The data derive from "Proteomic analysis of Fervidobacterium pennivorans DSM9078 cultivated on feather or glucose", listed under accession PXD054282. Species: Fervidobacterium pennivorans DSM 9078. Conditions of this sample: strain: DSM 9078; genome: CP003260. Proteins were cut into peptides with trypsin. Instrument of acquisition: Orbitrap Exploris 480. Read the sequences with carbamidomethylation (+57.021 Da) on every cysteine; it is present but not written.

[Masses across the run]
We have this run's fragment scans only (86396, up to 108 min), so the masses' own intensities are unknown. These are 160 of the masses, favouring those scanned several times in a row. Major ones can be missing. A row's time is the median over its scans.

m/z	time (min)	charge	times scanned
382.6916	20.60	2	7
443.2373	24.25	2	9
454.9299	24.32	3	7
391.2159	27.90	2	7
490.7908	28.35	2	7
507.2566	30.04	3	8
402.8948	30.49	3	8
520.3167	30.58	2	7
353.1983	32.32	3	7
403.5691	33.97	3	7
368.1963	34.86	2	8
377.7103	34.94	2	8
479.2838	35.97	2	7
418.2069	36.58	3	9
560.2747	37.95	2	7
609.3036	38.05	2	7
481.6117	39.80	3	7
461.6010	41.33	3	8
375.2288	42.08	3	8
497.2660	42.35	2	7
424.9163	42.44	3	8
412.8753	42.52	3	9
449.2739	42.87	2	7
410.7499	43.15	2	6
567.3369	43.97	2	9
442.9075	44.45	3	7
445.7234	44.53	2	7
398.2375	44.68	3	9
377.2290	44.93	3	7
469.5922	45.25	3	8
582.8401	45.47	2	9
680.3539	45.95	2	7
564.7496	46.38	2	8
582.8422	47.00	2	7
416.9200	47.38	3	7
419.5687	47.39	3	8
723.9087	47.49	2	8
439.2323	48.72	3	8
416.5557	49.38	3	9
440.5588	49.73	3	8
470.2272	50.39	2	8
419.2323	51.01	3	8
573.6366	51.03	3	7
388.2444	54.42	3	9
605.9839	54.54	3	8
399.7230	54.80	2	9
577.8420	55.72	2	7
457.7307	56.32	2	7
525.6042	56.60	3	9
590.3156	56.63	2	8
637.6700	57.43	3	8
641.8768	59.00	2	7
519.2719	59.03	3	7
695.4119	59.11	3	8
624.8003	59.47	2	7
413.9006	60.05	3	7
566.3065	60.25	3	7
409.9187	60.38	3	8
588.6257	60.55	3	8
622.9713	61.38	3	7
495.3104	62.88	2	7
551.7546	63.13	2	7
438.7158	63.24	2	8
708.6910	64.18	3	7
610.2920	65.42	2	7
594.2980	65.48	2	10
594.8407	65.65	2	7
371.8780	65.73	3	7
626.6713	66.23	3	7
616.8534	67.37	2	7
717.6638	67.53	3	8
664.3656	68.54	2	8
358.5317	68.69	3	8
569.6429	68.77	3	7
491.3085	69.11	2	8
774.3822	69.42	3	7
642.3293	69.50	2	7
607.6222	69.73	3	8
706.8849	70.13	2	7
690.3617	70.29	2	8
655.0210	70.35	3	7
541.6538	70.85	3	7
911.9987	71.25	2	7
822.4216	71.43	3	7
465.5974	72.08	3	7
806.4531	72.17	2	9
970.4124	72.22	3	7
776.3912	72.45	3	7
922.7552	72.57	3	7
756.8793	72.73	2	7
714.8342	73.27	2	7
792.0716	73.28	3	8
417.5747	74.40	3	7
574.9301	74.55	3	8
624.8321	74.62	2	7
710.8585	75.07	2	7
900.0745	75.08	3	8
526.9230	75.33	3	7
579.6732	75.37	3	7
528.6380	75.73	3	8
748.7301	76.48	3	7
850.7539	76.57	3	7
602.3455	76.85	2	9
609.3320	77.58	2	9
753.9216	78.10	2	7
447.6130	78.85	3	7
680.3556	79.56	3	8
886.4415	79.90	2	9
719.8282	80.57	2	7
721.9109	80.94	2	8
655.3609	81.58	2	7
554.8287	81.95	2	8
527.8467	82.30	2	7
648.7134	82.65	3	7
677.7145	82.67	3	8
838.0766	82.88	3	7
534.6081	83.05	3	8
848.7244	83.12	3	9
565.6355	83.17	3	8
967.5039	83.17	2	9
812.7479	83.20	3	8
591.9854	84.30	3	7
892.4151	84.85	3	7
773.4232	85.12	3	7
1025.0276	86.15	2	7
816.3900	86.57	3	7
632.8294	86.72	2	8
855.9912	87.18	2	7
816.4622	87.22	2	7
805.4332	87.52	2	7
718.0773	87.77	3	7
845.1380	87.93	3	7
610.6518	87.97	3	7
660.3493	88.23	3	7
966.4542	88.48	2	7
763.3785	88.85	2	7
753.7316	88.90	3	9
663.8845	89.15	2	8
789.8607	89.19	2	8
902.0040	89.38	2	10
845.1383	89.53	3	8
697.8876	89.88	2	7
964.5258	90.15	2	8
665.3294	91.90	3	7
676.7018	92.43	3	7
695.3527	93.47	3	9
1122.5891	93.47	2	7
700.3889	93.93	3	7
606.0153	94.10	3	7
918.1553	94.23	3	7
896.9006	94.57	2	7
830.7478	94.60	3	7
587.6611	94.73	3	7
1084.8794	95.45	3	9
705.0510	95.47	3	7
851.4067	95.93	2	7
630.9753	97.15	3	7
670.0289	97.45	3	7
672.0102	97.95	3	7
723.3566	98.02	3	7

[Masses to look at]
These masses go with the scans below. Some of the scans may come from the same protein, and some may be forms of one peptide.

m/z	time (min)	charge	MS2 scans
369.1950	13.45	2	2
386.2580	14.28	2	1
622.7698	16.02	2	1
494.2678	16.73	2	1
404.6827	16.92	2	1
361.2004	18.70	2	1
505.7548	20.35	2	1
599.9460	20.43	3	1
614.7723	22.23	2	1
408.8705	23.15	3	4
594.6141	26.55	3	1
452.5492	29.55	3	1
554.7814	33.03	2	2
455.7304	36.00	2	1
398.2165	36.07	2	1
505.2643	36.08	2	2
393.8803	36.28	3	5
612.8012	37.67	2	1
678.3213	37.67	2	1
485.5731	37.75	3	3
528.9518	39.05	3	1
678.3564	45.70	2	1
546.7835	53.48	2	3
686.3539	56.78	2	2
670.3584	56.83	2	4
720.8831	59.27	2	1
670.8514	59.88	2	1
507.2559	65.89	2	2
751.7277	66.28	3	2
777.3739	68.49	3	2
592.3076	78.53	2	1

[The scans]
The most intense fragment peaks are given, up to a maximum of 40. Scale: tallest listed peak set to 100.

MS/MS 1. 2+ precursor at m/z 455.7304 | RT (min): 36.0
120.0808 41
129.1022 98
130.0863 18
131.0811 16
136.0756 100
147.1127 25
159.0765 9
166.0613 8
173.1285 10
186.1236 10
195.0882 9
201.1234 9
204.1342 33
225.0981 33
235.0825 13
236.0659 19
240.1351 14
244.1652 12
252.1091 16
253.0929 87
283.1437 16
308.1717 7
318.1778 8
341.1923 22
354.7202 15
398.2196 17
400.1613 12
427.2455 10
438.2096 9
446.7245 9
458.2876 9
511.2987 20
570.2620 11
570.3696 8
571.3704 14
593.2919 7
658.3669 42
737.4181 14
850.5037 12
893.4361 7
What each peak is: 147.1127 = y1 +K; 204.1342 = y2 +G; 341.1923 = y3 +H; 511.2987 = y5 +GL; 658.3669 = y6 +F; 398.2196 = y7++ +H; 253.0929 = b2 +DH; 400.1613 = b3 +F; 570.2620 = b5 +GL; 129.1022 = y1-H2O; 130.0863 = y1-NH3; 186.1236 = y2-H2O; 235.0825 = b2-H2O; 225.0981 = a2; 446.7245 = precursor-H2O++; 195.0882 = internal-HG; 308.1717 = internal-GLH; 120.0808 = imm F
Peptide call: DHFGLHGK 99%
Source protein: 8-amino-7-ketopelargonate synthase (Ferpe_1636, H9UDV1)

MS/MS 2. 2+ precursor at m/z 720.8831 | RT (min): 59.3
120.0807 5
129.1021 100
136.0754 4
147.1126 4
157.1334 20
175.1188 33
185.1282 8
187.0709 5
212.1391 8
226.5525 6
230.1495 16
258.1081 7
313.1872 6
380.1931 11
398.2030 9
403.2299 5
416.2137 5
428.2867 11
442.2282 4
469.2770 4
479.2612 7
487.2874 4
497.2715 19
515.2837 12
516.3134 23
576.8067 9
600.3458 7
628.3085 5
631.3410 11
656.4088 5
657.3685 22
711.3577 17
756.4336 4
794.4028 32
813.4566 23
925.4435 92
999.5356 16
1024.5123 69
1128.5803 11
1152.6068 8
What each peak is: 600.3458 = y6; 657.3685 = y7 +G; 756.4336 = y8 +V; 813.4566 = y9 +G; 999.5356 = y10 +W; 1128.5803 = y11 +E; 185.1282 = b2 +AI; 313.1872 = b3 +Q; 442.2282 = b4 +E; 628.3085 = b5 +W; 157.1334 = a2
Peptide call: AIQEWGVGPGAVRT 99%
Source protein: 8-amino-7-ketopelargonate synthase (Ferpe_1636, H9UDV1)

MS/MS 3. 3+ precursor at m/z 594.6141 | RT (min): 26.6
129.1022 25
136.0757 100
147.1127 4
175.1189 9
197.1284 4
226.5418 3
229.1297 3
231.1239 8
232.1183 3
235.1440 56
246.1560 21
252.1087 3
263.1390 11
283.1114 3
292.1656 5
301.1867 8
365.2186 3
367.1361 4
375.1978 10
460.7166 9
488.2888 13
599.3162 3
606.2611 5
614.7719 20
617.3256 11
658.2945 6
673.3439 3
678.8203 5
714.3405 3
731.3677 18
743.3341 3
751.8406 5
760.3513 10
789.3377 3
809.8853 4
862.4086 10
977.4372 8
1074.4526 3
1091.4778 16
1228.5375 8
What each peak is: 175.1189 = y1 +R; 246.1560 = y2 +A; 375.1978 = y3 +E; 617.3256 = y5 +EL; 731.3677 = y6 +N; 862.4086 = y7 +M; 977.4372 = y8 +D; 1091.4778 = y9 +N; 1228.5375 = y10 +H; 614.7719 = y10++; 678.8203 = y11++ +K; 760.3513 = y12++ +Y; 809.8853 = y13++ +V; 263.1390 = b2 +YV; 460.7166 = b7++; 229.1297 = y2-NH3; 599.3162 = y5-H2O; 714.3405 = y6-NH3; 1074.4526 = y9-NH3; 606.2611 = y10-NH3++; 751.8406 = y12-NH3++; 673.3439 = b5-H2O; 235.1440 = a2; 252.1087 = internal-HN; 292.1656 = internal-YK; 367.1361 = internal-HND; 136.0757 = imm Y
Peptide call: YVYKHNDMNELEAR 99%
Source protein: 8-amino-7-ketopelargonate synthase (Ferpe_1636, H9UDV1)

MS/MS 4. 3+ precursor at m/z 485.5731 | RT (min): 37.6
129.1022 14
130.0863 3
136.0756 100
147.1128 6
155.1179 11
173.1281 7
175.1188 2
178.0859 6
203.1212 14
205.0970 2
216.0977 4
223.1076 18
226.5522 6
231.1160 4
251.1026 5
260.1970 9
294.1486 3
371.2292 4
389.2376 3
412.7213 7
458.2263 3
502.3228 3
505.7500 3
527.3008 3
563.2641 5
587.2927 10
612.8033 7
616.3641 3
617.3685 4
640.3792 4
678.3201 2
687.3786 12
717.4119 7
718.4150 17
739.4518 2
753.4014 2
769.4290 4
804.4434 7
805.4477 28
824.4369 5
What each peak is: 175.1188 = y1 +R; 687.3786 = y7; 824.4369 = y8 +H; 412.7213 = y8++; 505.7500 = y10++ +DA; 563.2641 = y11++ +D; 612.8033 = y12++ +V; 678.3201 = y13++ +M; 231.1160 = b2 +VM; 203.1212 = a2
Peptide call: VMVDDAHGEGVLGR 99%
Source protein: 8-amino-7-ketopelargonate synthase (Ferpe_1636, H9UDV1)

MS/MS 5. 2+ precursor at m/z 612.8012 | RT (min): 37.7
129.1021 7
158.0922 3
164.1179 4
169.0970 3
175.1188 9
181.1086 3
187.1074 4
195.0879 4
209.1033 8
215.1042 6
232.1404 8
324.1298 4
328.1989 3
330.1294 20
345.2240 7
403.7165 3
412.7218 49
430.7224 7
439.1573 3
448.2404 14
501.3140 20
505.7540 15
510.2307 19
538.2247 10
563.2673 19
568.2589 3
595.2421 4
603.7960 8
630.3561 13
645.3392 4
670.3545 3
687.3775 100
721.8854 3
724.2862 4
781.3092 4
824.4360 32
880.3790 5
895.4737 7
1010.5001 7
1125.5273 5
Relative to scan 4, the neutral mass is about 230.11 Da lighter. The peaks in common include scan 4's y1, y7, y8, y8++, y10++ and y11++.
What each peak is: 175.1188 = y1 +R; 232.1404 = y2 +G; 345.2240 = y3 +L; 501.3140 = y5 +GV; 630.3561 = y6 +E; 687.3775 = y7 +G; 824.4360 = y8 +H; 412.7218 = y8++; 895.4737 = y9 +A; 448.2404 = y9++; 1010.5001 = y10 +D; 505.7540 = y10++; 1125.5273 = y11 +D; 563.2673 = y11++; 215.1042 = b2 +VD; 330.1294 = b3 +D; 538.2247 = b5 +AH; 595.2421 = b6 +G; 724.2862 = b7 +E; 781.3092 = b8 +G; 880.3790 = b9 +V; 158.0922 = y1-NH3; 328.1989 = y3-NH3; 670.3545 = y7-NH3; 403.7165 = y8-H2O++; 187.1074 = a2; 510.2307 = a5; 603.7960 = precursor-H2O++; 181.1086 = internal-AH-CO; 195.0879 = internal-HG; 209.1033 = internal-AH; 324.1298 = internal-DAH; 439.1573 = internal-DDAH
Peptide call: VDDAHGEGVLGR 99%
Source protein: 8-amino-7-ketopelargonate synthase (Ferpe_1636, H9UDV1)

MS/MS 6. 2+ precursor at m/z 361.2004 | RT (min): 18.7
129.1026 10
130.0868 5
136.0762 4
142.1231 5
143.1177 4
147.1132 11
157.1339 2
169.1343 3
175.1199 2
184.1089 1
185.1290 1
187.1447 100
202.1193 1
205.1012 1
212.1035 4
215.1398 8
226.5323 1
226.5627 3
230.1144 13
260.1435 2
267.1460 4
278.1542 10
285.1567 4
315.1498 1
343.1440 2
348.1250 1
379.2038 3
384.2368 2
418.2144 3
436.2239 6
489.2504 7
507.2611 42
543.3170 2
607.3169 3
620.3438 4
What each peak is: 147.1132 = y1 +K; 278.1542 = y2 +M; 379.2038 = y3 +T; 436.2239 = y4 +G; 507.2611 = y5 +A; 620.3438 = y6 +I; 215.1398 = b2 +TI; 129.1026 = y1-H2O; 130.0868 = y1-NH3; 260.1435 = y2-H2O; 418.2144 = y4-H2O; 489.2504 = y5-H2O; 187.1447 = a2; 157.1339 = internal-IA-CO; 185.1290 = internal-IA; 212.1035 = internal-AGT-H2O; 230.1144 = internal-AGT
Peptide call: TIAGTMK 99%
Source protein: 8-amino-7-ketopelargonate synthase (Ferpe_1636, H9UDV1)

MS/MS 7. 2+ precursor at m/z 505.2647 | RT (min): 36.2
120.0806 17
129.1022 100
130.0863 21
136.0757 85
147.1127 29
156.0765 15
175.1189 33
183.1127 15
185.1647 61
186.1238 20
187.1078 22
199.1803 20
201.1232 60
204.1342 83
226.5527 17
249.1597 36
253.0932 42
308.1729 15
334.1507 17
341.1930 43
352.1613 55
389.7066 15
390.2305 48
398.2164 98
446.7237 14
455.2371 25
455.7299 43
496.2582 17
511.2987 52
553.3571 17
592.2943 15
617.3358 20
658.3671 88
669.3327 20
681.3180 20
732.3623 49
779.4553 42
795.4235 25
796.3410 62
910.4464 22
Compared with scan 1, this peptide measures about 99.07 Da heavier. Shared peaks include that scan's y1, y2, y3, y5, y6 and y7++. Shifted by that mass: that scan's b2 to 352.1613 (b3 here), b5 to 669.3327 (b6 here).
What each peak is: 147.1127 = y1 +K; 204.1342 = y2 +G; 341.1930 = y3 +H; 511.2987 = y5 +GL; 658.3671 = y6 +F; 795.4235 = y7 +H; 398.2164 = y7++; 910.4464 = y8 +D; 455.7299 = y8++; 352.1613 = b3 +VDH; 669.3327 = b6 +FGL; 129.1022 = y1-H2O; 130.0863 = y1-NH3; 186.1238 = y2-H2O; 389.7066 = y7-NH3++; 446.7237 = y8-H2O++; 334.1507 = b3-H2O; 187.1078 = a2; 496.2582 = precursor-H2O++; 253.0932 = internal-DH; 308.1729 = internal-GLH; 455.2371 = internal-HFGL; 120.0806 = imm F
Peptide call: VDHFGLHGK 99%
Source protein: 8-amino-7-ketopelargonate synthase (Ferpe_1636, H9UDV1)

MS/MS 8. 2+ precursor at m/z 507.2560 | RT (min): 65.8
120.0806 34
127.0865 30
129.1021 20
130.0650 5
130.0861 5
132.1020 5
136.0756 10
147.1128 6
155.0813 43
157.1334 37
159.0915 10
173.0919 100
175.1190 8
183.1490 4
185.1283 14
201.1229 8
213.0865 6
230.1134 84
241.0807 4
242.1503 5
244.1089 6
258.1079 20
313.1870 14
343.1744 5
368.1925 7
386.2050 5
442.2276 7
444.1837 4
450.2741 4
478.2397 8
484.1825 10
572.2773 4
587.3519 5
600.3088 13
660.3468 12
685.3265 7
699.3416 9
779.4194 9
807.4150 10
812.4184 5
Relative to scan 2, this peptide measures about 427.25 Da lighter. The peaks in common include scan 2's b2, b3 and b4. Shifted by that mass: scan 2's y6 to 173.0919 (y2 here), y7 to 230.1134 (y3 here), y9 to 386.2050 (y5 here), y10 to 572.2773 (y6 here).
What each peak is: 173.0919 = y2 +PG; 230.1134 = y3 +G; 386.2050 = y5 +GV; 572.2773 = y6 +W; 185.1283 = b2 +AI; 313.1870 = b3 +Q; 442.2276 = b4 +E; 685.3265 = b6 +WG; 155.0813 = y2-H2O; 157.1334 = a2; 242.1503 = internal-IQ; 244.1089 = internal-WG; 258.1079 = internal-QE; 343.1744 = internal-WGV; 444.1837 = internal-QEW; 159.0915 = imm W
Peptide call: AIQEWGVGPG 99%
Source protein: 8-amino-7-ketopelargonate synthase (Ferpe_1636, H9UDV1)

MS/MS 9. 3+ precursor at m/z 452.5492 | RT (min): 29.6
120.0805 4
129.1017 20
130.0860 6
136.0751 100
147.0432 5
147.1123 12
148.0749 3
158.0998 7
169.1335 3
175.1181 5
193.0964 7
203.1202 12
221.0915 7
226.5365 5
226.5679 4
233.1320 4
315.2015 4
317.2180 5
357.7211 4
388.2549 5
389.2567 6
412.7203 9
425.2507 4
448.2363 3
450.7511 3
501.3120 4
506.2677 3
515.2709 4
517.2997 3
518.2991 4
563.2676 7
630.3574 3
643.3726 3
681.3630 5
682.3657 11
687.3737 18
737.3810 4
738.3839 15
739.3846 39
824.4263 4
Compared with scan 4, the neutral mass is about 99.07 Da lighter. The peaks in common include that scan's y1, y7, y8, y8++ and y11++.
What each peak is: 175.1181 = y1 +R; 501.3120 = y5; 630.3574 = y6 +E; 687.3737 = y7 +G; 824.4263 = y8 +H; 412.7203 = y8++; 448.2363 = y9++ +A; 563.2676 = y11++ +DD; 203.1202 = a2
Peptide call: MVDDAHGEGVLGR 99%
Source protein: 8-amino-7-ketopelargonate synthase (Ferpe_1636, H9UDV1)

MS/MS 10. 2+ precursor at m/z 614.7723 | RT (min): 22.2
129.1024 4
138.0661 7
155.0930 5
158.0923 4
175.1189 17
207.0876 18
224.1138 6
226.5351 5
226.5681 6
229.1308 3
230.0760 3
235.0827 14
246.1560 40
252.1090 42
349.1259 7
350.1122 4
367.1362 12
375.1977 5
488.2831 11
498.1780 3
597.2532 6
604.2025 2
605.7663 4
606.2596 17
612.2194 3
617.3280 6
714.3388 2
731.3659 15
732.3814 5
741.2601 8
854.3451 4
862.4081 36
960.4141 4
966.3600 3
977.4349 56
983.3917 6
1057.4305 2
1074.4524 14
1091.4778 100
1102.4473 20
Compared with scan 3, this peptide measures about 553.29 Da lighter. Recurring here: scan 3's y1, y2, y3, y5, y6, y7, y8 and y9.
What each peak is: 175.1189 = y1 +R; 246.1560 = y2 +A; 375.1977 = y3 +E; 488.2831 = y4 +L; 617.3280 = y5 +E; 731.3659 = y6 +N; 862.4081 = y7 +M; 977.4349 = y8 +D; 1091.4778 = y9 +N; 252.1090 = b2 +HN; 367.1362 = b3 +D; 498.1780 = b4 +M; 612.2194 = b5 +N; 741.2601 = b6 +E; 854.3451 = b7 +L; 983.3917 = b8 +E; 158.0923 = y1-NH3; 229.1308 = y2-NH3; 714.3388 = y6-NH3; 960.4141 = y8-NH3; 1074.4524 = y9-NH3; 235.0827 = b2-NH3; 349.1259 = b3-H2O; 350.1122 = b3-NH3; 966.3600 = b8-NH3; 224.1138 = a2; 605.7663 = precursor-H2O++; 606.2596 = precursor-NH3++; 230.0760 = internal-ND
Peptide call: HNDMNELEAR 99%
Source protein: 8-amino-7-ketopelargonate synthase (Ferpe_1636, H9UDV1)

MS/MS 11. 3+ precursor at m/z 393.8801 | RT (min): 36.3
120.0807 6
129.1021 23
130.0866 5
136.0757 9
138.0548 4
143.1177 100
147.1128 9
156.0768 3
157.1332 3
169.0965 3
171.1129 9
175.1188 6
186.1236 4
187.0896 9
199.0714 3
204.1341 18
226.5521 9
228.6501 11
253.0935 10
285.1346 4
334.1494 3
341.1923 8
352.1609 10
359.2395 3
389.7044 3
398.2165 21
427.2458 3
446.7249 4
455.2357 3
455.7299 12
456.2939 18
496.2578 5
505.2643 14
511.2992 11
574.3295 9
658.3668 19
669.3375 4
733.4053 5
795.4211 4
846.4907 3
Against scan 7, the neutral mass is about 170.10 Da heavier. Recurring here: that scan's y1, y2, y3, y5, y6, y7, y7++ and y8++.
What each peak is: 147.1128 = y1 +K; 204.1341 = y2 +G; 341.1923 = y3 +H; 511.2992 = y5 +GL; 658.3668 = y6 +F; 795.4211 = y7 +H; 398.2165 = y7++; 455.7299 = y8++ +D; 505.2643 = y9++ +V; 171.1129 = b2 +GI; 669.3375 = b6; 129.1021 = y1-H2O; 130.0866 = y1-NH3; 186.1236 = y2-H2O; 389.7044 = y7-NH3++; 446.7249 = y8-H2O++; 496.2578 = y9-H2O++; 143.1177 = a2; 253.0935 = internal-DH; 285.1346 = internal-HF; 352.1609 = internal-VDH; 120.0807 = imm F
Peptide call: GIVDHFGLHGK 99%
Source protein: 8-amino-7-ketopelargonate synthase (Ferpe_1636, H9UDV1)

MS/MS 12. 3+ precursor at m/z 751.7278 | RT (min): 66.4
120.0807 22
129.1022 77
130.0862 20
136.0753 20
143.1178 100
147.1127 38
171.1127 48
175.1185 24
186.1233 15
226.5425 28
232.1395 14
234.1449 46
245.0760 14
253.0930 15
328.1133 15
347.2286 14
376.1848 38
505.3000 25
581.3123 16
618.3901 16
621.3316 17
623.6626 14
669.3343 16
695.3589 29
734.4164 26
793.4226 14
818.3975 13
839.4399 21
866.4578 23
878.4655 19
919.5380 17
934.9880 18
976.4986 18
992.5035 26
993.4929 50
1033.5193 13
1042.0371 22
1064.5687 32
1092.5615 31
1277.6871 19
Compared with scan 11, the neutral mass is about 1073.54 Da heavier. The peaks in common include scan 11's b2, b6 and y1. Shifted by that mass, divided by the ion's charge: that scan's y2 to 1277.6871 (y12 here), y7++ to 934.9880 (y17++ here), y8++ to 992.5035 (y18++ here), y9++ to 1042.0371 (y19++ here).
What each peak is: 147.1127 = y1 +K; 234.1449 = y2 +S; 347.2286 = y3 +L; 505.3000 = y5 +GT; 878.4655 = y8 +MEI; 993.4929 = y9 +D; 1092.5615 = y10 +V; 1277.6871 = y12 +GK; 866.4578 = y16++; 934.9880 = y17++ +H; 992.5035 = y18++ +D; 1042.0371 = y19++ +V; 171.1127 = b2 +GI; 669.3343 = b6; 839.4399 = b8 +GL; 976.4986 = b9 +H; 1033.5193 = b10 +G; 581.3123 = b11++ +K; 818.3975 = b15++; 129.1022 = y1-H2O; 130.0862 = y1-NH3; 143.1178 = a2; 186.1233 = internal-GK; 253.0930 = internal-DH; 120.0807 = imm F
Peptide call: GIVDHFGLHGKVDMEIGTLSK 99%
Source protein: 8-amino-7-ketopelargonate synthase (Ferpe_1636, H9UDV1)

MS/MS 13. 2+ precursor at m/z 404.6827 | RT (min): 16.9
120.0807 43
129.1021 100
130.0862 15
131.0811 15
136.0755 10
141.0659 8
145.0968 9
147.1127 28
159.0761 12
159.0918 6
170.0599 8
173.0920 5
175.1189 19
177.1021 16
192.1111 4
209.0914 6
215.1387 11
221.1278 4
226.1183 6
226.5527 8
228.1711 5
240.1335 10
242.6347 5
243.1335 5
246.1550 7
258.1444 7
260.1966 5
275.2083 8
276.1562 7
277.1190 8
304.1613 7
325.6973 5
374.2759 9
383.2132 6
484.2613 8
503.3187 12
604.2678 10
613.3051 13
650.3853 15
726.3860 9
What each peak is: 175.1189 = y1 +R; 304.1613 = y2 +E; 604.2678 = y5 +AND; 177.1021 = a2; 120.0807 = imm F
Peptide call: GFANDER 40%
Source protein: 8-amino-7-ketopelargonate synthase (Ferpe_1636, H9UDV1), if the peptide is right

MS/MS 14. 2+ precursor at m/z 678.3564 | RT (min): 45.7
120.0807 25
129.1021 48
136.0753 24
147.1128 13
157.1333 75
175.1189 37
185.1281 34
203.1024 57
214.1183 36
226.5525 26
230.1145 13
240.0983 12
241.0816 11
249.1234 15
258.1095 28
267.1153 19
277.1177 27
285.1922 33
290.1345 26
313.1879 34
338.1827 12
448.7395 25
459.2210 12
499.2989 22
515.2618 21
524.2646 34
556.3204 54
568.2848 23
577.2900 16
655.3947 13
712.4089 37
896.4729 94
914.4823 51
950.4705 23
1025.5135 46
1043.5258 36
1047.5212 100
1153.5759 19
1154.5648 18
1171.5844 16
Against scan 2, the neutral mass is about 85.05 Da lighter. The peaks in common include scan 2's b2 and b3. Shifted by that mass: that scan's y10 to 914.4823 (y9 here), y11 to 1043.5258 (y10 here).
What each peak is: 175.1189 = y1 +R; 499.2989 = y5; 556.3204 = y6 +G; 655.3947 = y7 +V; 712.4089 = y8 +G; 914.4823 = y9 +W(ox); 1043.5258 = y10 +E; 1171.5844 = y11 +Q; 185.1281 = b2 +AI; 313.1879 = b3 +Q; 1025.5135 = y10-H2O; 1153.5759 = y11-H2O; 1154.5648 = y11-NH3; 577.2900 = y11-H2O++; 157.1333 = a2; 285.1922 = a3; 214.1183 = internal-GVG; 230.1145 = internal-QE-CO; 240.0983 = internal-QE-H2O; 258.1095 = internal-QE
Peptide call: AIQEW(ox)GVGPGAVR 90%
Source protein: 8-amino-7-ketopelargonate synthase (Ferpe_1636, H9UDV1)

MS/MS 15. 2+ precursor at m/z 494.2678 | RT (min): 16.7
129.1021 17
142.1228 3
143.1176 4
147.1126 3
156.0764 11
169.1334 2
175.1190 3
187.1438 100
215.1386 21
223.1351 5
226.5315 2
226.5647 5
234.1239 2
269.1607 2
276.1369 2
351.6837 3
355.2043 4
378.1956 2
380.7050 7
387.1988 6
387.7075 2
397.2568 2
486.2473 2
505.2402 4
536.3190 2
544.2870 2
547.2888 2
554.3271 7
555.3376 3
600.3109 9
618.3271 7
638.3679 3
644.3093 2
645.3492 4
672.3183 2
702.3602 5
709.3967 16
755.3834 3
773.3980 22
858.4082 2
Relative to scan 6, this peptide measures about 266.13 Da heavier. Shared peaks include that scan's b2. Moved by the same mass: that scan's y2 to 544.2870 (y4 here), y4 to 702.3602 (y6 here), y5 to 773.3980 (y7 here).
What each peak is: 156.0764 = y1 +H; 269.1607 = y2 +I; 397.2568 = y3 +K; 544.2870 = y4 +M(ox); 702.3602 = y6 +GT; 351.6837 = y6++; 773.3980 = y7 +A; 387.1988 = y7++; 215.1386 = b2 +TI; 709.3967 = y7-CH4SO; 755.3834 = y7-H2O; 355.2043 = y7-CH4SO++; 378.1956 = y7-H2O++; 187.1438 = a2; 276.1369 = internal-M(ox)K
Peptide call: TIAGTM(ox)KIH 99%
Source protein: 8-amino-7-ketopelargonate synthase (Ferpe_1636, H9UDV1)

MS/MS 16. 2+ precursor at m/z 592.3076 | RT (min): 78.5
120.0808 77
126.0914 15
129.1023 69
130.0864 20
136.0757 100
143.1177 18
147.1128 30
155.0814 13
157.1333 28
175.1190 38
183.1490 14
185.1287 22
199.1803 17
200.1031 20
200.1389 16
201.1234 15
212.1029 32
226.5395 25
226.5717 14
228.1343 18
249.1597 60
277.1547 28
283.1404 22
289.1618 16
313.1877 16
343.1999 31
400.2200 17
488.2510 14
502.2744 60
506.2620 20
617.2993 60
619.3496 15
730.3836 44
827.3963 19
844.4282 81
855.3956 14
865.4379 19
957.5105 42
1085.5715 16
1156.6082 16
Relative to scan 8, the neutral mass is about 170.10 Da heavier. The peaks in common include that scan's b2 and b3. Shifted by that mass: scan 8's y2 to 343.1999 (y4 here), y3 to 400.2200 (y5 here).
What each peak is: 343.1999 = y4; 400.2200 = y5 +G; 185.1287 = b2 +AI; 313.1877 = b3 +Q; 228.1343 = y3-H2O; 157.1333 = a2
Peptide call: AIQEWGVGPGAV 75%
Source protein: 8-amino-7-ketopelargonate synthase (Ferpe_1636, H9UDV1), if the peptide is right

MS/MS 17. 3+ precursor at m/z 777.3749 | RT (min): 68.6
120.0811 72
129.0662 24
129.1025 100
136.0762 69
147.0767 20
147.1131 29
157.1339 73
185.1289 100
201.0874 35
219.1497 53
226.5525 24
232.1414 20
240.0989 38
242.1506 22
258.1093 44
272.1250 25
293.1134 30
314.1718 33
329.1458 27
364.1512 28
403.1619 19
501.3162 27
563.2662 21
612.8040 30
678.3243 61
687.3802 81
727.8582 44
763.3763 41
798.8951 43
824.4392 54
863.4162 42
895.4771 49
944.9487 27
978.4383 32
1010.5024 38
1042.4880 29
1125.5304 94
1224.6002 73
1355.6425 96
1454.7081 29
Against scan 4, the neutral mass is about 875.41 Da heavier. Shared peaks include that scan's y7, y8, y11++, y12++ and y13++.
What each peak is: 232.1414 = y2 +GR; 501.3162 = y5 +GVL; 687.3802 = y7 +GE; 824.4392 = y8 +H; 895.4771 = y9 +A; 1010.5024 = y10 +D; 1125.5304 = y11 +D; 563.2662 = y11++; 1224.6002 = y12 +V; 612.8040 = y12++; 1355.6425 = y13 +M; 678.3243 = y13++; 1454.7081 = y14 +V; 727.8582 = y14++; 763.3763 = y15++ +A; 798.8951 = y16++ +A; 863.4162 = y17++ +E; 944.9487 = y18++ +Y; 185.1289 = b2 +LA; 314.1718 = b3 +E; 157.1339 = a2; 201.0874 = internal-AE; 240.0989 = internal-EQ-H2O; 242.1506 = internal-AAV; 258.1093 = internal-EQ; 272.1250 = internal-EAA; 293.1134 = internal-YE; 329.1458 = internal-AEQ; 364.1512 = internal-YEA; 136.0762 = imm Y
Peptide call: LAEQYEAAVMVDDAHGEGVLGR 99%
Source protein: 8-amino-7-ketopelargonate synthase (Ferpe_1636, H9UDV1)

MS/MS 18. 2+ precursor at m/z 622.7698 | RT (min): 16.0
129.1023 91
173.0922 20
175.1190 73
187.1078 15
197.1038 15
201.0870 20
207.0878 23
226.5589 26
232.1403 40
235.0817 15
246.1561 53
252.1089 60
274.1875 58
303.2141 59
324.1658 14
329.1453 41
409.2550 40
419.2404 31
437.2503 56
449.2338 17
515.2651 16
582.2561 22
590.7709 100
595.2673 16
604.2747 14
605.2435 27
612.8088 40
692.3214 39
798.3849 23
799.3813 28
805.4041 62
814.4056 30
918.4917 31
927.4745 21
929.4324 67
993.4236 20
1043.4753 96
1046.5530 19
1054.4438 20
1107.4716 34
Relative to scan 10, the neutral mass is about 16.00 Da heavier. Recurring here: scan 10's b2, y1 and y2. Shifted by that mass: that scan's y8 to 993.4236, y9 to 1107.4716.
What each peak is: 175.1190 = y1 +R; 246.1561 = y2 +A; 993.4236 = y8; 1107.4716 = y9 +N; 252.1089 = b2 +HN; 814.4056 = y7-CH4SO; 929.4324 = y8-CH4SO; 1043.4753 = y9-CH4SO; 235.0817 = b2-NH3; 590.7709 = precursor-CH4SO++
Peptide call: HNDM(ox)NELEAR 90%
Source protein: 8-amino-7-ketopelargonate synthase (Ferpe_1636, H9UDV1)

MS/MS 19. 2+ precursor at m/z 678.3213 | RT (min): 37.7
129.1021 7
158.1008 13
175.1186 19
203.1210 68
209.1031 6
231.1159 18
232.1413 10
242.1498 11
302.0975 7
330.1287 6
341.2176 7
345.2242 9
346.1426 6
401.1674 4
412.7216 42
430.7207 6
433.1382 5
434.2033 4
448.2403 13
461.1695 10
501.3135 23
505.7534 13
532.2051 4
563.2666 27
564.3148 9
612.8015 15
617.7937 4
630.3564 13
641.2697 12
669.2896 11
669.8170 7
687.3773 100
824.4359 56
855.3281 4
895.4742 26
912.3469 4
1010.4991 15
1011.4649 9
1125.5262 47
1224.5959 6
Same neutral mass as scan 9, in a different charge state, but 8 min later. Recurring here: that scan's y1, y5, y6, y7, y8, y8++, y9++ and y11++.
What each peak is: 175.1186 = y1 +R; 232.1413 = y2 +G; 345.2242 = y3 +L; 501.3135 = y5 +GV; 630.3564 = y6 +E; 687.3773 = y7 +G; 824.4359 = y8 +H; 412.7216 = y8++; 895.4742 = y9 +A; 448.2403 = y9++; 1010.4991 = y10 +D; 505.7534 = y10++; 1125.5262 = y11 +D; 563.2666 = y11++; 1224.5959 = y12 +V; 612.8015 = y12++; 231.1159 = b2 +MV; 346.1426 = b3 +D; 461.1695 = b4 +D; 532.2051 = b5 +A; 855.3281 = b8 +HGE; 912.3469 = b9 +G; 203.1210 = a2; 209.1031 = internal-AH; 302.0975 = internal-DDA; 330.1287 = internal-VDD; 401.1674 = internal-VDDA
Peptide call: MVDDAHGEGVLGR 99%
Source protein: 8-amino-7-ketopelargonate synthase (Ferpe_1636, H9UDV1)

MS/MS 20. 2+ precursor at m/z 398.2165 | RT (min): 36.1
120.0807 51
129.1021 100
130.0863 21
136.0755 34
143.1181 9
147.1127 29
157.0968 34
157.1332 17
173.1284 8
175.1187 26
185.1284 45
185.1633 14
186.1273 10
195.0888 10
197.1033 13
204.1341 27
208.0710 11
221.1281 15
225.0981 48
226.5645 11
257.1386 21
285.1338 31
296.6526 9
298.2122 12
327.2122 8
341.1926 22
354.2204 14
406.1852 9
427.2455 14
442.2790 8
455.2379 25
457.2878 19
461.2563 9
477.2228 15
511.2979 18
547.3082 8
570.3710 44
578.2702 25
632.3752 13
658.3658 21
Relative to scan 1, this peptide measures about 115.03 Da lighter. Recurring here: that scan's y1, y2, y3, y5 and y6. Moved by the same mass: that scan's b3 to 285.1338 (b2 here), b5 to 455.2379 (b4 here).
What each peak is: 147.1127 = y1 +K; 204.1341 = y2 +G; 341.1926 = y3 +H; 511.2979 = y5 +GL; 658.3658 = y6 +F; 285.1338 = b2 +HF; 455.2379 = b4 +GL; 296.6526 = b5++ +H; 129.1021 = y1-H2O; 130.0863 = y1-NH3; 257.1386 = a2; 427.2455 = a4; 120.0807 = imm F
Peptide call: HFGLHGK 98%
Source protein: 8-amino-7-ketopelargonate synthase (Ferpe_1636, H9UDV1)

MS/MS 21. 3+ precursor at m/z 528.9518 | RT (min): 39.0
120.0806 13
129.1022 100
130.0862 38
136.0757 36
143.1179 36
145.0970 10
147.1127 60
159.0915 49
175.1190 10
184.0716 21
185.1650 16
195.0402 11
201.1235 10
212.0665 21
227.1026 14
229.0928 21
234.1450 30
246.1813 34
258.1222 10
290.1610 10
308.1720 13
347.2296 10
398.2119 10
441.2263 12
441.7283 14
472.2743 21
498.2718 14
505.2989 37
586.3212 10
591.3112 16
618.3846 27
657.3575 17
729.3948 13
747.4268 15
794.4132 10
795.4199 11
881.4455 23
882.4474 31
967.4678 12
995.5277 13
Against scan 12, this peptide measures about 668.33 Da lighter. Shared peaks include scan 12's y1, y2, y3 and y5. Moved by the same mass: scan 12's b9 to 308.1720 (b3 here).
What each peak is: 147.1127 = y1 +K; 234.1450 = y2 +S; 347.2296 = y3 +L; 505.2989 = y5 +GT; 618.3846 = y6 +I; 747.4268 = y7 +E; 308.1720 = b3 +GLH; 967.4678 = b9; 129.1022 = y1-H2O; 130.0862 = y1-NH3; 290.1610 = b3-H2O; 143.1179 = a2
Peptide call: GLHGKVDMEIGTLSK 99%
Source protein: 8-amino-7-ketopelargonate synthase (Ferpe_1636, H9UDV1)

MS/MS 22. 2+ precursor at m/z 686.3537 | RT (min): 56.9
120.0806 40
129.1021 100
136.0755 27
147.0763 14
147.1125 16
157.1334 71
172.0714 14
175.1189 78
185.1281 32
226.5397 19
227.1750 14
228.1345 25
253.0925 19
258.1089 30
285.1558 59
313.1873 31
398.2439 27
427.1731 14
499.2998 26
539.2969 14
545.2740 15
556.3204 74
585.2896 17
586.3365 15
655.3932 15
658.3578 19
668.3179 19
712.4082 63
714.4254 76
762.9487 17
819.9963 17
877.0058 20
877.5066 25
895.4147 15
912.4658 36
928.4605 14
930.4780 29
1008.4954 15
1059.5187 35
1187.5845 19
Against scan 14, this peptide measures about 15.99 Da heavier. The peaks in common include scan 14's b2, b3, y1, y5, y6, y7 and y8. Shifted by that mass: scan 14's y9 to 930.4780, y10 to 1059.5187, y11 to 1187.5845.
What each peak is: 175.1189 = y1 +R; 499.2998 = y5; 556.3204 = y6 +G; 655.3932 = y7 +V; 712.4082 = y8 +G; 930.4780 = y9 +W(diox); 1059.5187 = y10 +E; 1187.5845 = y11 +Q; 185.1281 = b2 +AI; 313.1873 = b3 +Q; 539.2969 = y6-NH3; 585.2896 = y11-H2O++; 157.1334 = a2; 228.1345 = internal-GAV; 258.1089 = internal-QE
Peptide call: AIQEW(diox)GVGPGAVR 90%
Source protein: 8-amino-7-ketopelargonate synthase (Ferpe_1636, H9UDV1)

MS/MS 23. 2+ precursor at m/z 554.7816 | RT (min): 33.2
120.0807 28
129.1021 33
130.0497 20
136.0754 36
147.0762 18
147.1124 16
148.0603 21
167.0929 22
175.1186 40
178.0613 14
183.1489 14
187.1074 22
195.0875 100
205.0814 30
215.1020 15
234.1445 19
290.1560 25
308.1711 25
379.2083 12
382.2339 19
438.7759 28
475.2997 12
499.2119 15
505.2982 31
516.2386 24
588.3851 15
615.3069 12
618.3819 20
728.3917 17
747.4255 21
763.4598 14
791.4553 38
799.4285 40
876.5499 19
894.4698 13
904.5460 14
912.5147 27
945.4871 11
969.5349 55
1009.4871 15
Compared with scan 21, the neutral mass is about 476.28 Da lighter. Recurring here: that scan's y1, y2, y5, y6 and y7.
What each peak is: 147.1124 = y1 +K; 234.1445 = y2 +S; 505.2982 = y5 +GTL; 618.3819 = y6 +I; 747.4255 = y7 +E; 1009.4871 = y9 +DM(ox); 215.1020 = b2 +VD; 129.1021 = y1-H2O; 945.4871 = y9-CH4SO; 187.1074 = a2
Peptide call: VDM(ox)EIGTLSK 99%
Source protein: 8-amino-7-ketopelargonate synthase (Ferpe_1636, H9UDV1)
Probable second peptide in the scan: HGIALVPEDR, 2+, precursor 553.80. Ions: 175.1186 = y1; 195.0875 = b2; 308.1711 = b3; 379.2083 = b4; 516.2386 = y4; 615.3069 = y5; 728.3917 = y6; 799.4285 = y7; 912.5147 = y8; 969.5349 = y9

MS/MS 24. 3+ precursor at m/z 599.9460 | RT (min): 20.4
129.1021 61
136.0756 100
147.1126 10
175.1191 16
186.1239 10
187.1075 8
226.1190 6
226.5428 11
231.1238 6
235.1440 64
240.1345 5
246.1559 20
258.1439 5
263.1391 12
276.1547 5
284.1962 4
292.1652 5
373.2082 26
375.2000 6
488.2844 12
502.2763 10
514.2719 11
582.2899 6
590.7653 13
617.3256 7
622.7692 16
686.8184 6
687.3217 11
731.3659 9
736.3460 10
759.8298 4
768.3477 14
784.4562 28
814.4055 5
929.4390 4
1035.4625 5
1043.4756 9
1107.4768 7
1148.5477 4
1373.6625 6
Against scan 3, the neutral mass is about 16.00 Da heavier. The peaks in common include scan 3's b2, y1, y2, y3, y5 and y6. Shifted by that mass, divided by the ion's charge: scan 3's y9 to 1107.4768, y10++ to 622.7692, y11++ to 686.8184, y12++ to 768.3477.
What each peak is: 175.1191 = y1 +R; 246.1559 = y2 +A; 375.2000 = y3 +E; 488.2844 = y4 +L; 617.3256 = y5 +E; 731.3659 = y6 +N; 1107.4768 = y9 +NDM(ox); 622.7692 = y10++ +H; 686.8184 = y11++ +K; 768.3477 = y12++ +Y; 263.1391 = b2 +YV; 814.4055 = y7-CH4SO; 929.4390 = y8-CH4SO; 1043.4756 = y9-CH4SO; 736.3460 = y12-CH4SO++; 759.8298 = y12-NH3++; 235.1440 = a2; 292.1652 = internal-YK; 136.0756 = imm Y; 687.3217 = y11++ isotope
Peptide call: YVYKHNDM(ox)NELEAR 99%
Source protein: 8-amino-7-ketopelargonate synthase (Ferpe_1636, H9UDV1)

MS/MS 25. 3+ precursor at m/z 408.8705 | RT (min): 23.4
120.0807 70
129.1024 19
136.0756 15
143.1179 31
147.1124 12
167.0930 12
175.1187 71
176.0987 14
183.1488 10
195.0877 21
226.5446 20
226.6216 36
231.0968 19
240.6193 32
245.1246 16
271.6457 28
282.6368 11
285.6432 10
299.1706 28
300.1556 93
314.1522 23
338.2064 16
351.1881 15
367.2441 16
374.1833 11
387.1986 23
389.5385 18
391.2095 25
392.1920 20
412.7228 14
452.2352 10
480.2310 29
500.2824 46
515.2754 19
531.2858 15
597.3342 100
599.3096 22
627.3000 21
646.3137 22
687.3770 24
Same neutral mass as scan 5, in a different charge state, but 14 min earlier. The peaks in common include that scan's y1, y7 and y8++.
What each peak is: 175.1187 = y1 +R; 687.3770 = y7; 412.7228 = y8++ +H
Peptide call: VDDAHGEGVLGR 55%
Source protein: 8-amino-7-ketopelargonate synthase (Ferpe_1636, H9UDV1), if the peptide is right

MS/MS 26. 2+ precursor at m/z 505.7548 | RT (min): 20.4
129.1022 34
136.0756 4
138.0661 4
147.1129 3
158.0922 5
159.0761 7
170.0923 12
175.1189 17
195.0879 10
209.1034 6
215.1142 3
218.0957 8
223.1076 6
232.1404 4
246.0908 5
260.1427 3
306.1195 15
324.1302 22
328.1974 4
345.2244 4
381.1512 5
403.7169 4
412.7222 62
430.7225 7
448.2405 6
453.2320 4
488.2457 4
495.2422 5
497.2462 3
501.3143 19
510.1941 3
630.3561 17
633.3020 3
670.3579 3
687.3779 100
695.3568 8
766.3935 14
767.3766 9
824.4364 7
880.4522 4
Compared with scan 5, this peptide measures about 214.09 Da lighter. Recurring here: that scan's y2, y3, y5, y6, y7, y8, y8++ and y9++. Shifted by that mass: that scan's b5 to 324.1302 (b3 here), b6 to 381.1512 (b4 here), b7 to 510.1941 (b5 here).
What each peak is: 175.1189 = y1 +R; 232.1404 = y2 +G; 345.2244 = y3 +L; 501.3143 = y5 +GV; 630.3561 = y6 +E; 687.3779 = y7 +G; 824.4364 = y8 +H; 412.7222 = y8++; 448.2405 = y9++ +A; 324.1302 = b3 +DAH; 381.1512 = b4 +G; 510.1941 = b5 +E; 158.0922 = y1-NH3; 215.1142 = y2-NH3; 328.1974 = y3-NH3; 670.3579 = y7-NH3; 403.7169 = y8-H2O++; 306.1195 = b3-H2O; 159.0761 = a2; 497.2462 = precursor-NH3++; 195.0879 = internal-HG; 209.1034 = internal-AH
Peptide call: DAHGEGVLGR 99%
Source protein: 8-amino-7-ketopelargonate synthase (Ferpe_1636, H9UDV1)

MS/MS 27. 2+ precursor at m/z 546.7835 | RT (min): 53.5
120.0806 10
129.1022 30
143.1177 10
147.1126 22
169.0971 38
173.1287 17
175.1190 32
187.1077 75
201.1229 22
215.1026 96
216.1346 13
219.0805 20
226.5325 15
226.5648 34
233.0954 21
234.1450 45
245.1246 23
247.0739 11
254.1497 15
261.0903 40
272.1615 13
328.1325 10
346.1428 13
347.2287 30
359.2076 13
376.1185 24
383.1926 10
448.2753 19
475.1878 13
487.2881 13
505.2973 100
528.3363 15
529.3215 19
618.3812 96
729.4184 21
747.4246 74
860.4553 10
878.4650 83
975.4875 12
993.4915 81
Against scan 23, this peptide measures about 16.00 Da lighter. Shared peaks include scan 23's b2, y1, y2, y5, y6 and y7. Shifted by that mass: that scan's y9 to 993.4915.
What each peak is: 147.1126 = y1 +K; 234.1450 = y2 +S; 347.2287 = y3 +L; 448.2753 = y4 +T; 505.2973 = y5 +G; 618.3812 = y6 +I; 747.4246 = y7 +E; 878.4650 = y8 +M; 993.4915 = y9 +D; 215.1026 = b2 +VD; 346.1428 = b3 +M; 475.1878 = b4 +E; 129.1022 = y1-H2O; 216.1346 = y2-H2O; 487.2881 = y5-H2O; 729.4184 = y7-H2O; 860.4553 = y8-H2O; 975.4875 = y9-H2O; 328.1325 = b3-H2O; 187.1077 = a2; 173.1287 = internal-LS-CO; 201.1229 = internal-LS; 219.0805 = internal-DM-CO; 233.0954 = internal-ME-CO; 247.0739 = internal-DM; 254.1497 = internal-IGT-H2O; 261.0903 = internal-ME; 272.1615 = internal-IGT; 376.1185 = internal-DME
Peptide call: VDMEIGTLSK 99%
Source protein: 8-amino-7-ketopelargonate synthase (Ferpe_1636, H9UDV1)

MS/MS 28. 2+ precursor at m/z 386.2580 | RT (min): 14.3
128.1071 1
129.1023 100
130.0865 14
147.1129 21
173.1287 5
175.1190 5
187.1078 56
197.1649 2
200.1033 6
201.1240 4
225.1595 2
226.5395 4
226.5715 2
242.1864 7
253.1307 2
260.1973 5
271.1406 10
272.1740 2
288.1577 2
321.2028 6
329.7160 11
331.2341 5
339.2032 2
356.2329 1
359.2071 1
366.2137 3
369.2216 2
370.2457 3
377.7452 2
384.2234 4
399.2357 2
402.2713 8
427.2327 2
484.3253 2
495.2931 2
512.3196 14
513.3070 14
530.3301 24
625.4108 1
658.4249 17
What each peak is: 147.1129 = y1 +K; 260.1973 = y2 +I; 331.2341 = y3 +A; 402.2713 = y4 +A; 530.3301 = y5 +Q; 658.4249 = y6 +K; 329.7160 = y6++; 242.1864 = b2 +LK; 370.2457 = b3 +Q; 512.3196 = b5 +AA; 129.1023 = y1-H2O; 130.0865 = y1-NH3; 513.3070 = y5-NH3; 321.2028 = y6-NH3++; 225.1595 = b2-NH3; 495.2931 = b5-NH3; 484.3253 = a5; 377.7452 = precursor-NH3++; 200.1033 = internal-QA; 271.1406 = internal-QAA; 384.2234 = internal-QAAI; 399.2357 = internal-KQAA
Peptide call: LKQAAIK 99%
Source protein: 8-amino-7-ketopelargonate synthase (Ferpe_1636, H9UDV1)

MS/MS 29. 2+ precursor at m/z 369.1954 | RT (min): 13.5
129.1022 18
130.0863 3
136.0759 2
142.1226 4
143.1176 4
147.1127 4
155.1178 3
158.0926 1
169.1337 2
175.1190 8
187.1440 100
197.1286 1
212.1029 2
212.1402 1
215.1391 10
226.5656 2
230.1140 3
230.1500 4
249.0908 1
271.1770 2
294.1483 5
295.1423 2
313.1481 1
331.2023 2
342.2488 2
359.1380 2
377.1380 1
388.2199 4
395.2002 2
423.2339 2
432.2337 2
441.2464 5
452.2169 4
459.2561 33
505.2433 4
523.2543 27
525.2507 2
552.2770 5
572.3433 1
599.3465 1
Compared with scan 6, this peptide measures about 15.99 Da heavier. Shared peaks include scan 6's b2 and y1. Shifted by that mass: scan 6's y2 to 294.1483, y3 to 395.2002, y4 to 452.2169, y5 to 523.2543.
What each peak is: 147.1127 = y1 +K; 294.1483 = y2 +M(ox); 395.2002 = y3 +T; 452.2169 = y4 +G; 523.2543 = y5 +A; 215.1391 = b2 +TI; 129.1022 = y1-H2O; 130.0863 = y1-NH3; 230.1500 = y2-CH4SO; 388.2199 = y4-CH4SO; 459.2561 = y5-CH4SO; 505.2433 = y5-H2O; 572.3433 = y6-CH4SO; 197.1286 = b2-H2O; 187.1440 = a2; 212.1029 = internal-AGT-H2O; 230.1140 = internal-AGT; 249.0908 = internal-TM(ox)
Peptide call: TIAGTM(ox)K 99%
Source protein: 8-amino-7-ketopelargonate synthase (Ferpe_1636, H9UDV1)

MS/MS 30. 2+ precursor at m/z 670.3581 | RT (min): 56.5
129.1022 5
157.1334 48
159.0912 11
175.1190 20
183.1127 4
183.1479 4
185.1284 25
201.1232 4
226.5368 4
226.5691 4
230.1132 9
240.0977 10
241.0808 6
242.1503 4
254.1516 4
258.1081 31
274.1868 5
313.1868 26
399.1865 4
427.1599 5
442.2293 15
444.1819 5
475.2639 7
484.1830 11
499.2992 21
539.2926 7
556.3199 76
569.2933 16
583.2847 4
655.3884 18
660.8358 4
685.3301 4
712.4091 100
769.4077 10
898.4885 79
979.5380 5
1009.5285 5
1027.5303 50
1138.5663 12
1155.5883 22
Against scan 14, the neutral mass is about 16.00 Da lighter. Shared peaks include that scan's b2, b3, y1, y5, y6, y7 and y8. Shifted by that mass: scan 14's y9 to 898.4885, y10 to 1027.5303, y11 to 1155.5883.
What each peak is: 175.1190 = y1 +R; 274.1868 = y2 +V; 499.2992 = y5 +PGA; 556.3199 = y6 +G; 655.3884 = y7 +V; 712.4091 = y8 +G; 898.4885 = y9 +W; 1027.5303 = y10 +E; 1155.5883 = y11 +Q; 185.1284 = b2 +AI; 313.1868 = b3 +Q; 442.2293 = b4 +E; 685.3301 = b6 +WG; 539.2926 = y6-NH3; 1009.5285 = y10-H2O; 1138.5663 = y11-NH3; 569.2933 = y11-H2O++; 157.1334 = a2; 230.1132 = internal-QE-CO; 240.0977 = internal-QE-H2O; 242.1503 = internal-IQ; 254.1516 = internal-VGP; 258.1081 = internal-QE; 159.0912 = imm W
Peptide call: AIQEWGVGPGAVR 99%
Source protein: 8-amino-7-ketopelargonate synthase (Ferpe_1636, H9UDV1)

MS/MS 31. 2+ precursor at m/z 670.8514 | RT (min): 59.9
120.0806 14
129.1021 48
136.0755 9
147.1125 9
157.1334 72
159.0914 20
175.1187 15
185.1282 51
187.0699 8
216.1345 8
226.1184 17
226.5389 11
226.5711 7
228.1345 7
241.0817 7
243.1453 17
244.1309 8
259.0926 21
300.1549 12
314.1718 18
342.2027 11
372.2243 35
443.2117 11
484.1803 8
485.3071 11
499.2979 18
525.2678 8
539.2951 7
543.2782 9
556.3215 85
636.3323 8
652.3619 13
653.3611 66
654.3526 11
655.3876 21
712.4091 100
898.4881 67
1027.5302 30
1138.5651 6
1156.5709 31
Against scan 30, the neutral mass is about 0.99 Da heavier. Shared peaks include scan 30's b2, y1, y5, y6, y7, y8, y9 and y10. Shifted by that mass: scan 30's b3 to 314.1718, b4 to 443.2117, y11 to 1156.5709.
What each peak is: 175.1187 = y1 +R; 499.2979 = y5; 556.3215 = y6 +G; 655.3876 = y7 +V; 712.4091 = y8 +G; 898.4881 = y9 +W; 1027.5302 = y10 +E; 1156.5709 = y11 +Q(deam); 185.1282 = b2 +AI; 314.1718 = b3 +Q(deam); 443.2117 = b4 +E; 539.2951 = y6-NH3; 1138.5651 = y11-H2O; 157.1334 = a2; 226.1184 = internal-PGA; 228.1345 = internal-GAV; 241.0817 = internal-Q(deam)E-H2O; 259.0926 = internal-Q(deam)E; 159.0914 = imm W
Peptide call: AIQ(deam)EWGVGPGAVR 99%
Source protein: 8-amino-7-ketopelargonate synthase (Ferpe_1636, H9UDV1)

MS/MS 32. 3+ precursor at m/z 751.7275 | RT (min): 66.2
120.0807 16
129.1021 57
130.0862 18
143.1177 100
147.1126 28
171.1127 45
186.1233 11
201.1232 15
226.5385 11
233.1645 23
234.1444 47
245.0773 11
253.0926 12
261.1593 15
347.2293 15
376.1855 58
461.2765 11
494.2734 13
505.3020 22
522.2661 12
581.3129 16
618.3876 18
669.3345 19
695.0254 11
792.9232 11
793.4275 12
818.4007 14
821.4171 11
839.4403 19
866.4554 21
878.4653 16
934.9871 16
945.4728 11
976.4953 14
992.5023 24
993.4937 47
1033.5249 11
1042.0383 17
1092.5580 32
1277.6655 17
Same precursor as scan 12 and at about the same time. Shared peaks include scan 12's y8, y9, y10, y12, y16++, y17++, y18++ and y19++.
What each peak is: 147.1126 = y1 +K; 234.1444 = y2 +S; 347.2293 = y3 +L; 505.3020 = y5 +GT; 618.3876 = y6 +I; 878.4653 = y8 +ME; 993.4937 = y9 +D; 1092.5580 = y10 +V; 1277.6655 = y12 +GK; 792.9232 = y15++ +GLH; 866.4554 = y16++ +F; 934.9871 = y17++ +H; 992.5023 = y18++ +D; 1042.0383 = y19++ +V; 695.0254 = y19+++; 171.1127 = b2 +GI; 522.2661 = b5 +VDH; 669.3345 = b6 +F; 839.4403 = b8 +GL; 976.4953 = b9 +H; 1033.5249 = b10 +G; 581.3129 = b11++ +K; 818.4007 = b15++; 129.1021 = y1-H2O; 130.0862 = y1-NH3; 945.4728 = b18-NH3++; 143.1177 = a2; 494.2734 = a5; 186.1233 = internal-GK; 201.1232 = internal-LS; 253.0926 = internal-DH; 120.0807 = imm F; 793.4275 = y15++ isotope
Peptide call: GIVDHFGLHGKVDMEIGTLSK 99%
Source protein: 8-amino-7-ketopelargonate synthase (Ferpe_1636, H9UDV1)

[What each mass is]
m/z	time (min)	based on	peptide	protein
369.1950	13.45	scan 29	TIAGTM(ox)K	8-amino-7-ketopelargonate synthase (H9UDV1)
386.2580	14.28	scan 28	LKQAAIK	8-amino-7-ketopelargonate synthase (H9UDV1)
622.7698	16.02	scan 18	HNDM(ox)NELEAR	8-amino-7-ketopelargonate synthase (H9UDV1)
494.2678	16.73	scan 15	TIAGTM(ox)KIH	8-amino-7-ketopelargonate synthase (H9UDV1)
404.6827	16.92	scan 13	GFANDER (only a guess)	8-amino-7-ketopelargonate synthase (H9UDV1), if the peptide is right
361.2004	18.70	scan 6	TIAGTMK	8-amino-7-ketopelargonate synthase (H9UDV1)
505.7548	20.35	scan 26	DAHGEGVLGR	8-amino-7-ketopelargonate synthase (H9UDV1)
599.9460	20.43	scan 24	YVYKHNDM(ox)NELEAR	8-amino-7-ketopelargonate synthase (H9UDV1)
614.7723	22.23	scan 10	HNDMNELEAR	8-amino-7-ketopelargonate synthase (H9UDV1)
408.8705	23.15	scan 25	VDDAHGEGVLGR (uncertain)	8-amino-7-ketopelargonate synthase (H9UDV1), if the peptide is right
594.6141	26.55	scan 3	YVYKHNDMNELEAR	8-amino-7-ketopelargonate synthase (H9UDV1)
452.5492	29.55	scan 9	MVDDAHGEGVLGR	8-amino-7-ketopelargonate synthase (H9UDV1)
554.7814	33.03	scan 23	VDM(ox)EIGTLSK	8-amino-7-ketopelargonate synthase (H9UDV1)
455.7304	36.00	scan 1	DHFGLHGK	8-amino-7-ketopelargonate synthase (H9UDV1)
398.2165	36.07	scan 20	HFGLHGK	8-amino-7-ketopelargonate synthase (H9UDV1)
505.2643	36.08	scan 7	VDHFGLHGK	8-amino-7-ketopelargonate synthase (H9UDV1)
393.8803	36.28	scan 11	GIVDHFGLHGK	8-amino-7-ketopelargonate synthase (H9UDV1)
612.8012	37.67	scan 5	VDDAHGEGVLGR	8-amino-7-ketopelargonate synthase (H9UDV1)
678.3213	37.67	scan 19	MVDDAHGEGVLGR	8-amino-7-ketopelargonate synthase (H9UDV1)
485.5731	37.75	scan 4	VMVDDAHGEGVLGR	8-amino-7-ketopelargonate synthase (H9UDV1)
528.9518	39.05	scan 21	GLHGKVDMEIGTLSK	8-amino-7-ketopelargonate synthase (H9UDV1)
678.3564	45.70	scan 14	AIQEW(ox)GVGPGAVR	8-amino-7-ketopelargonate synthase (H9UDV1)
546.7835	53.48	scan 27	VDMEIGTLSK	8-amino-7-ketopelargonate synthase (H9UDV1)
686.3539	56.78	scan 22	AIQEW(diox)GVGPGAVR	8-amino-7-ketopelargonate synthase (H9UDV1)
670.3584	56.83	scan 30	AIQEWGVGPGAVR	8-amino-7-ketopelargonate synthase (H9UDV1)
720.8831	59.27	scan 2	AIQEWGVGPGAVRT	8-amino-7-ketopelargonate synthase (H9UDV1)
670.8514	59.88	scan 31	AIQ(deam)EWGVGPGAVR	8-amino-7-ketopelargonate synthase (H9UDV1)
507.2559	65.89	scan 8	AIQEWGVGPG	8-amino-7-ketopelargonate synthase (H9UDV1)
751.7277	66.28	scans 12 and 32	GIVDHFGLHGKVDMEIGTLSK	8-amino-7-ketopelargonate synthase (H9UDV1)
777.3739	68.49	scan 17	LAEQYEAAVMVDDAHGEGVLGR	8-amino-7-ketopelargonate synthase (H9UDV1)
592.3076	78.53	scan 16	AIQEWGVGPGAV (uncertain)	8-amino-7-ketopelargonate synthase (H9UDV1), if the peptide is right

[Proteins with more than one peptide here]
- Scans 1, 2, 3, 4, 5, 6, 7, 8, 9, 10, 11, 12, 14, 15, 17, 18, 19, 20, 21, 22, 23, 24, 26, 27, 28, 29, 30, 31 and 32: 20 peptides of 8-amino-7-ketopelargonate synthase (Ferpe_1636, H9UDV1). These scans cover residues 58-86, 149-162, 198-219 and 223-243 of its 395 residues. Scans 13, 16 and 25 may belong here too.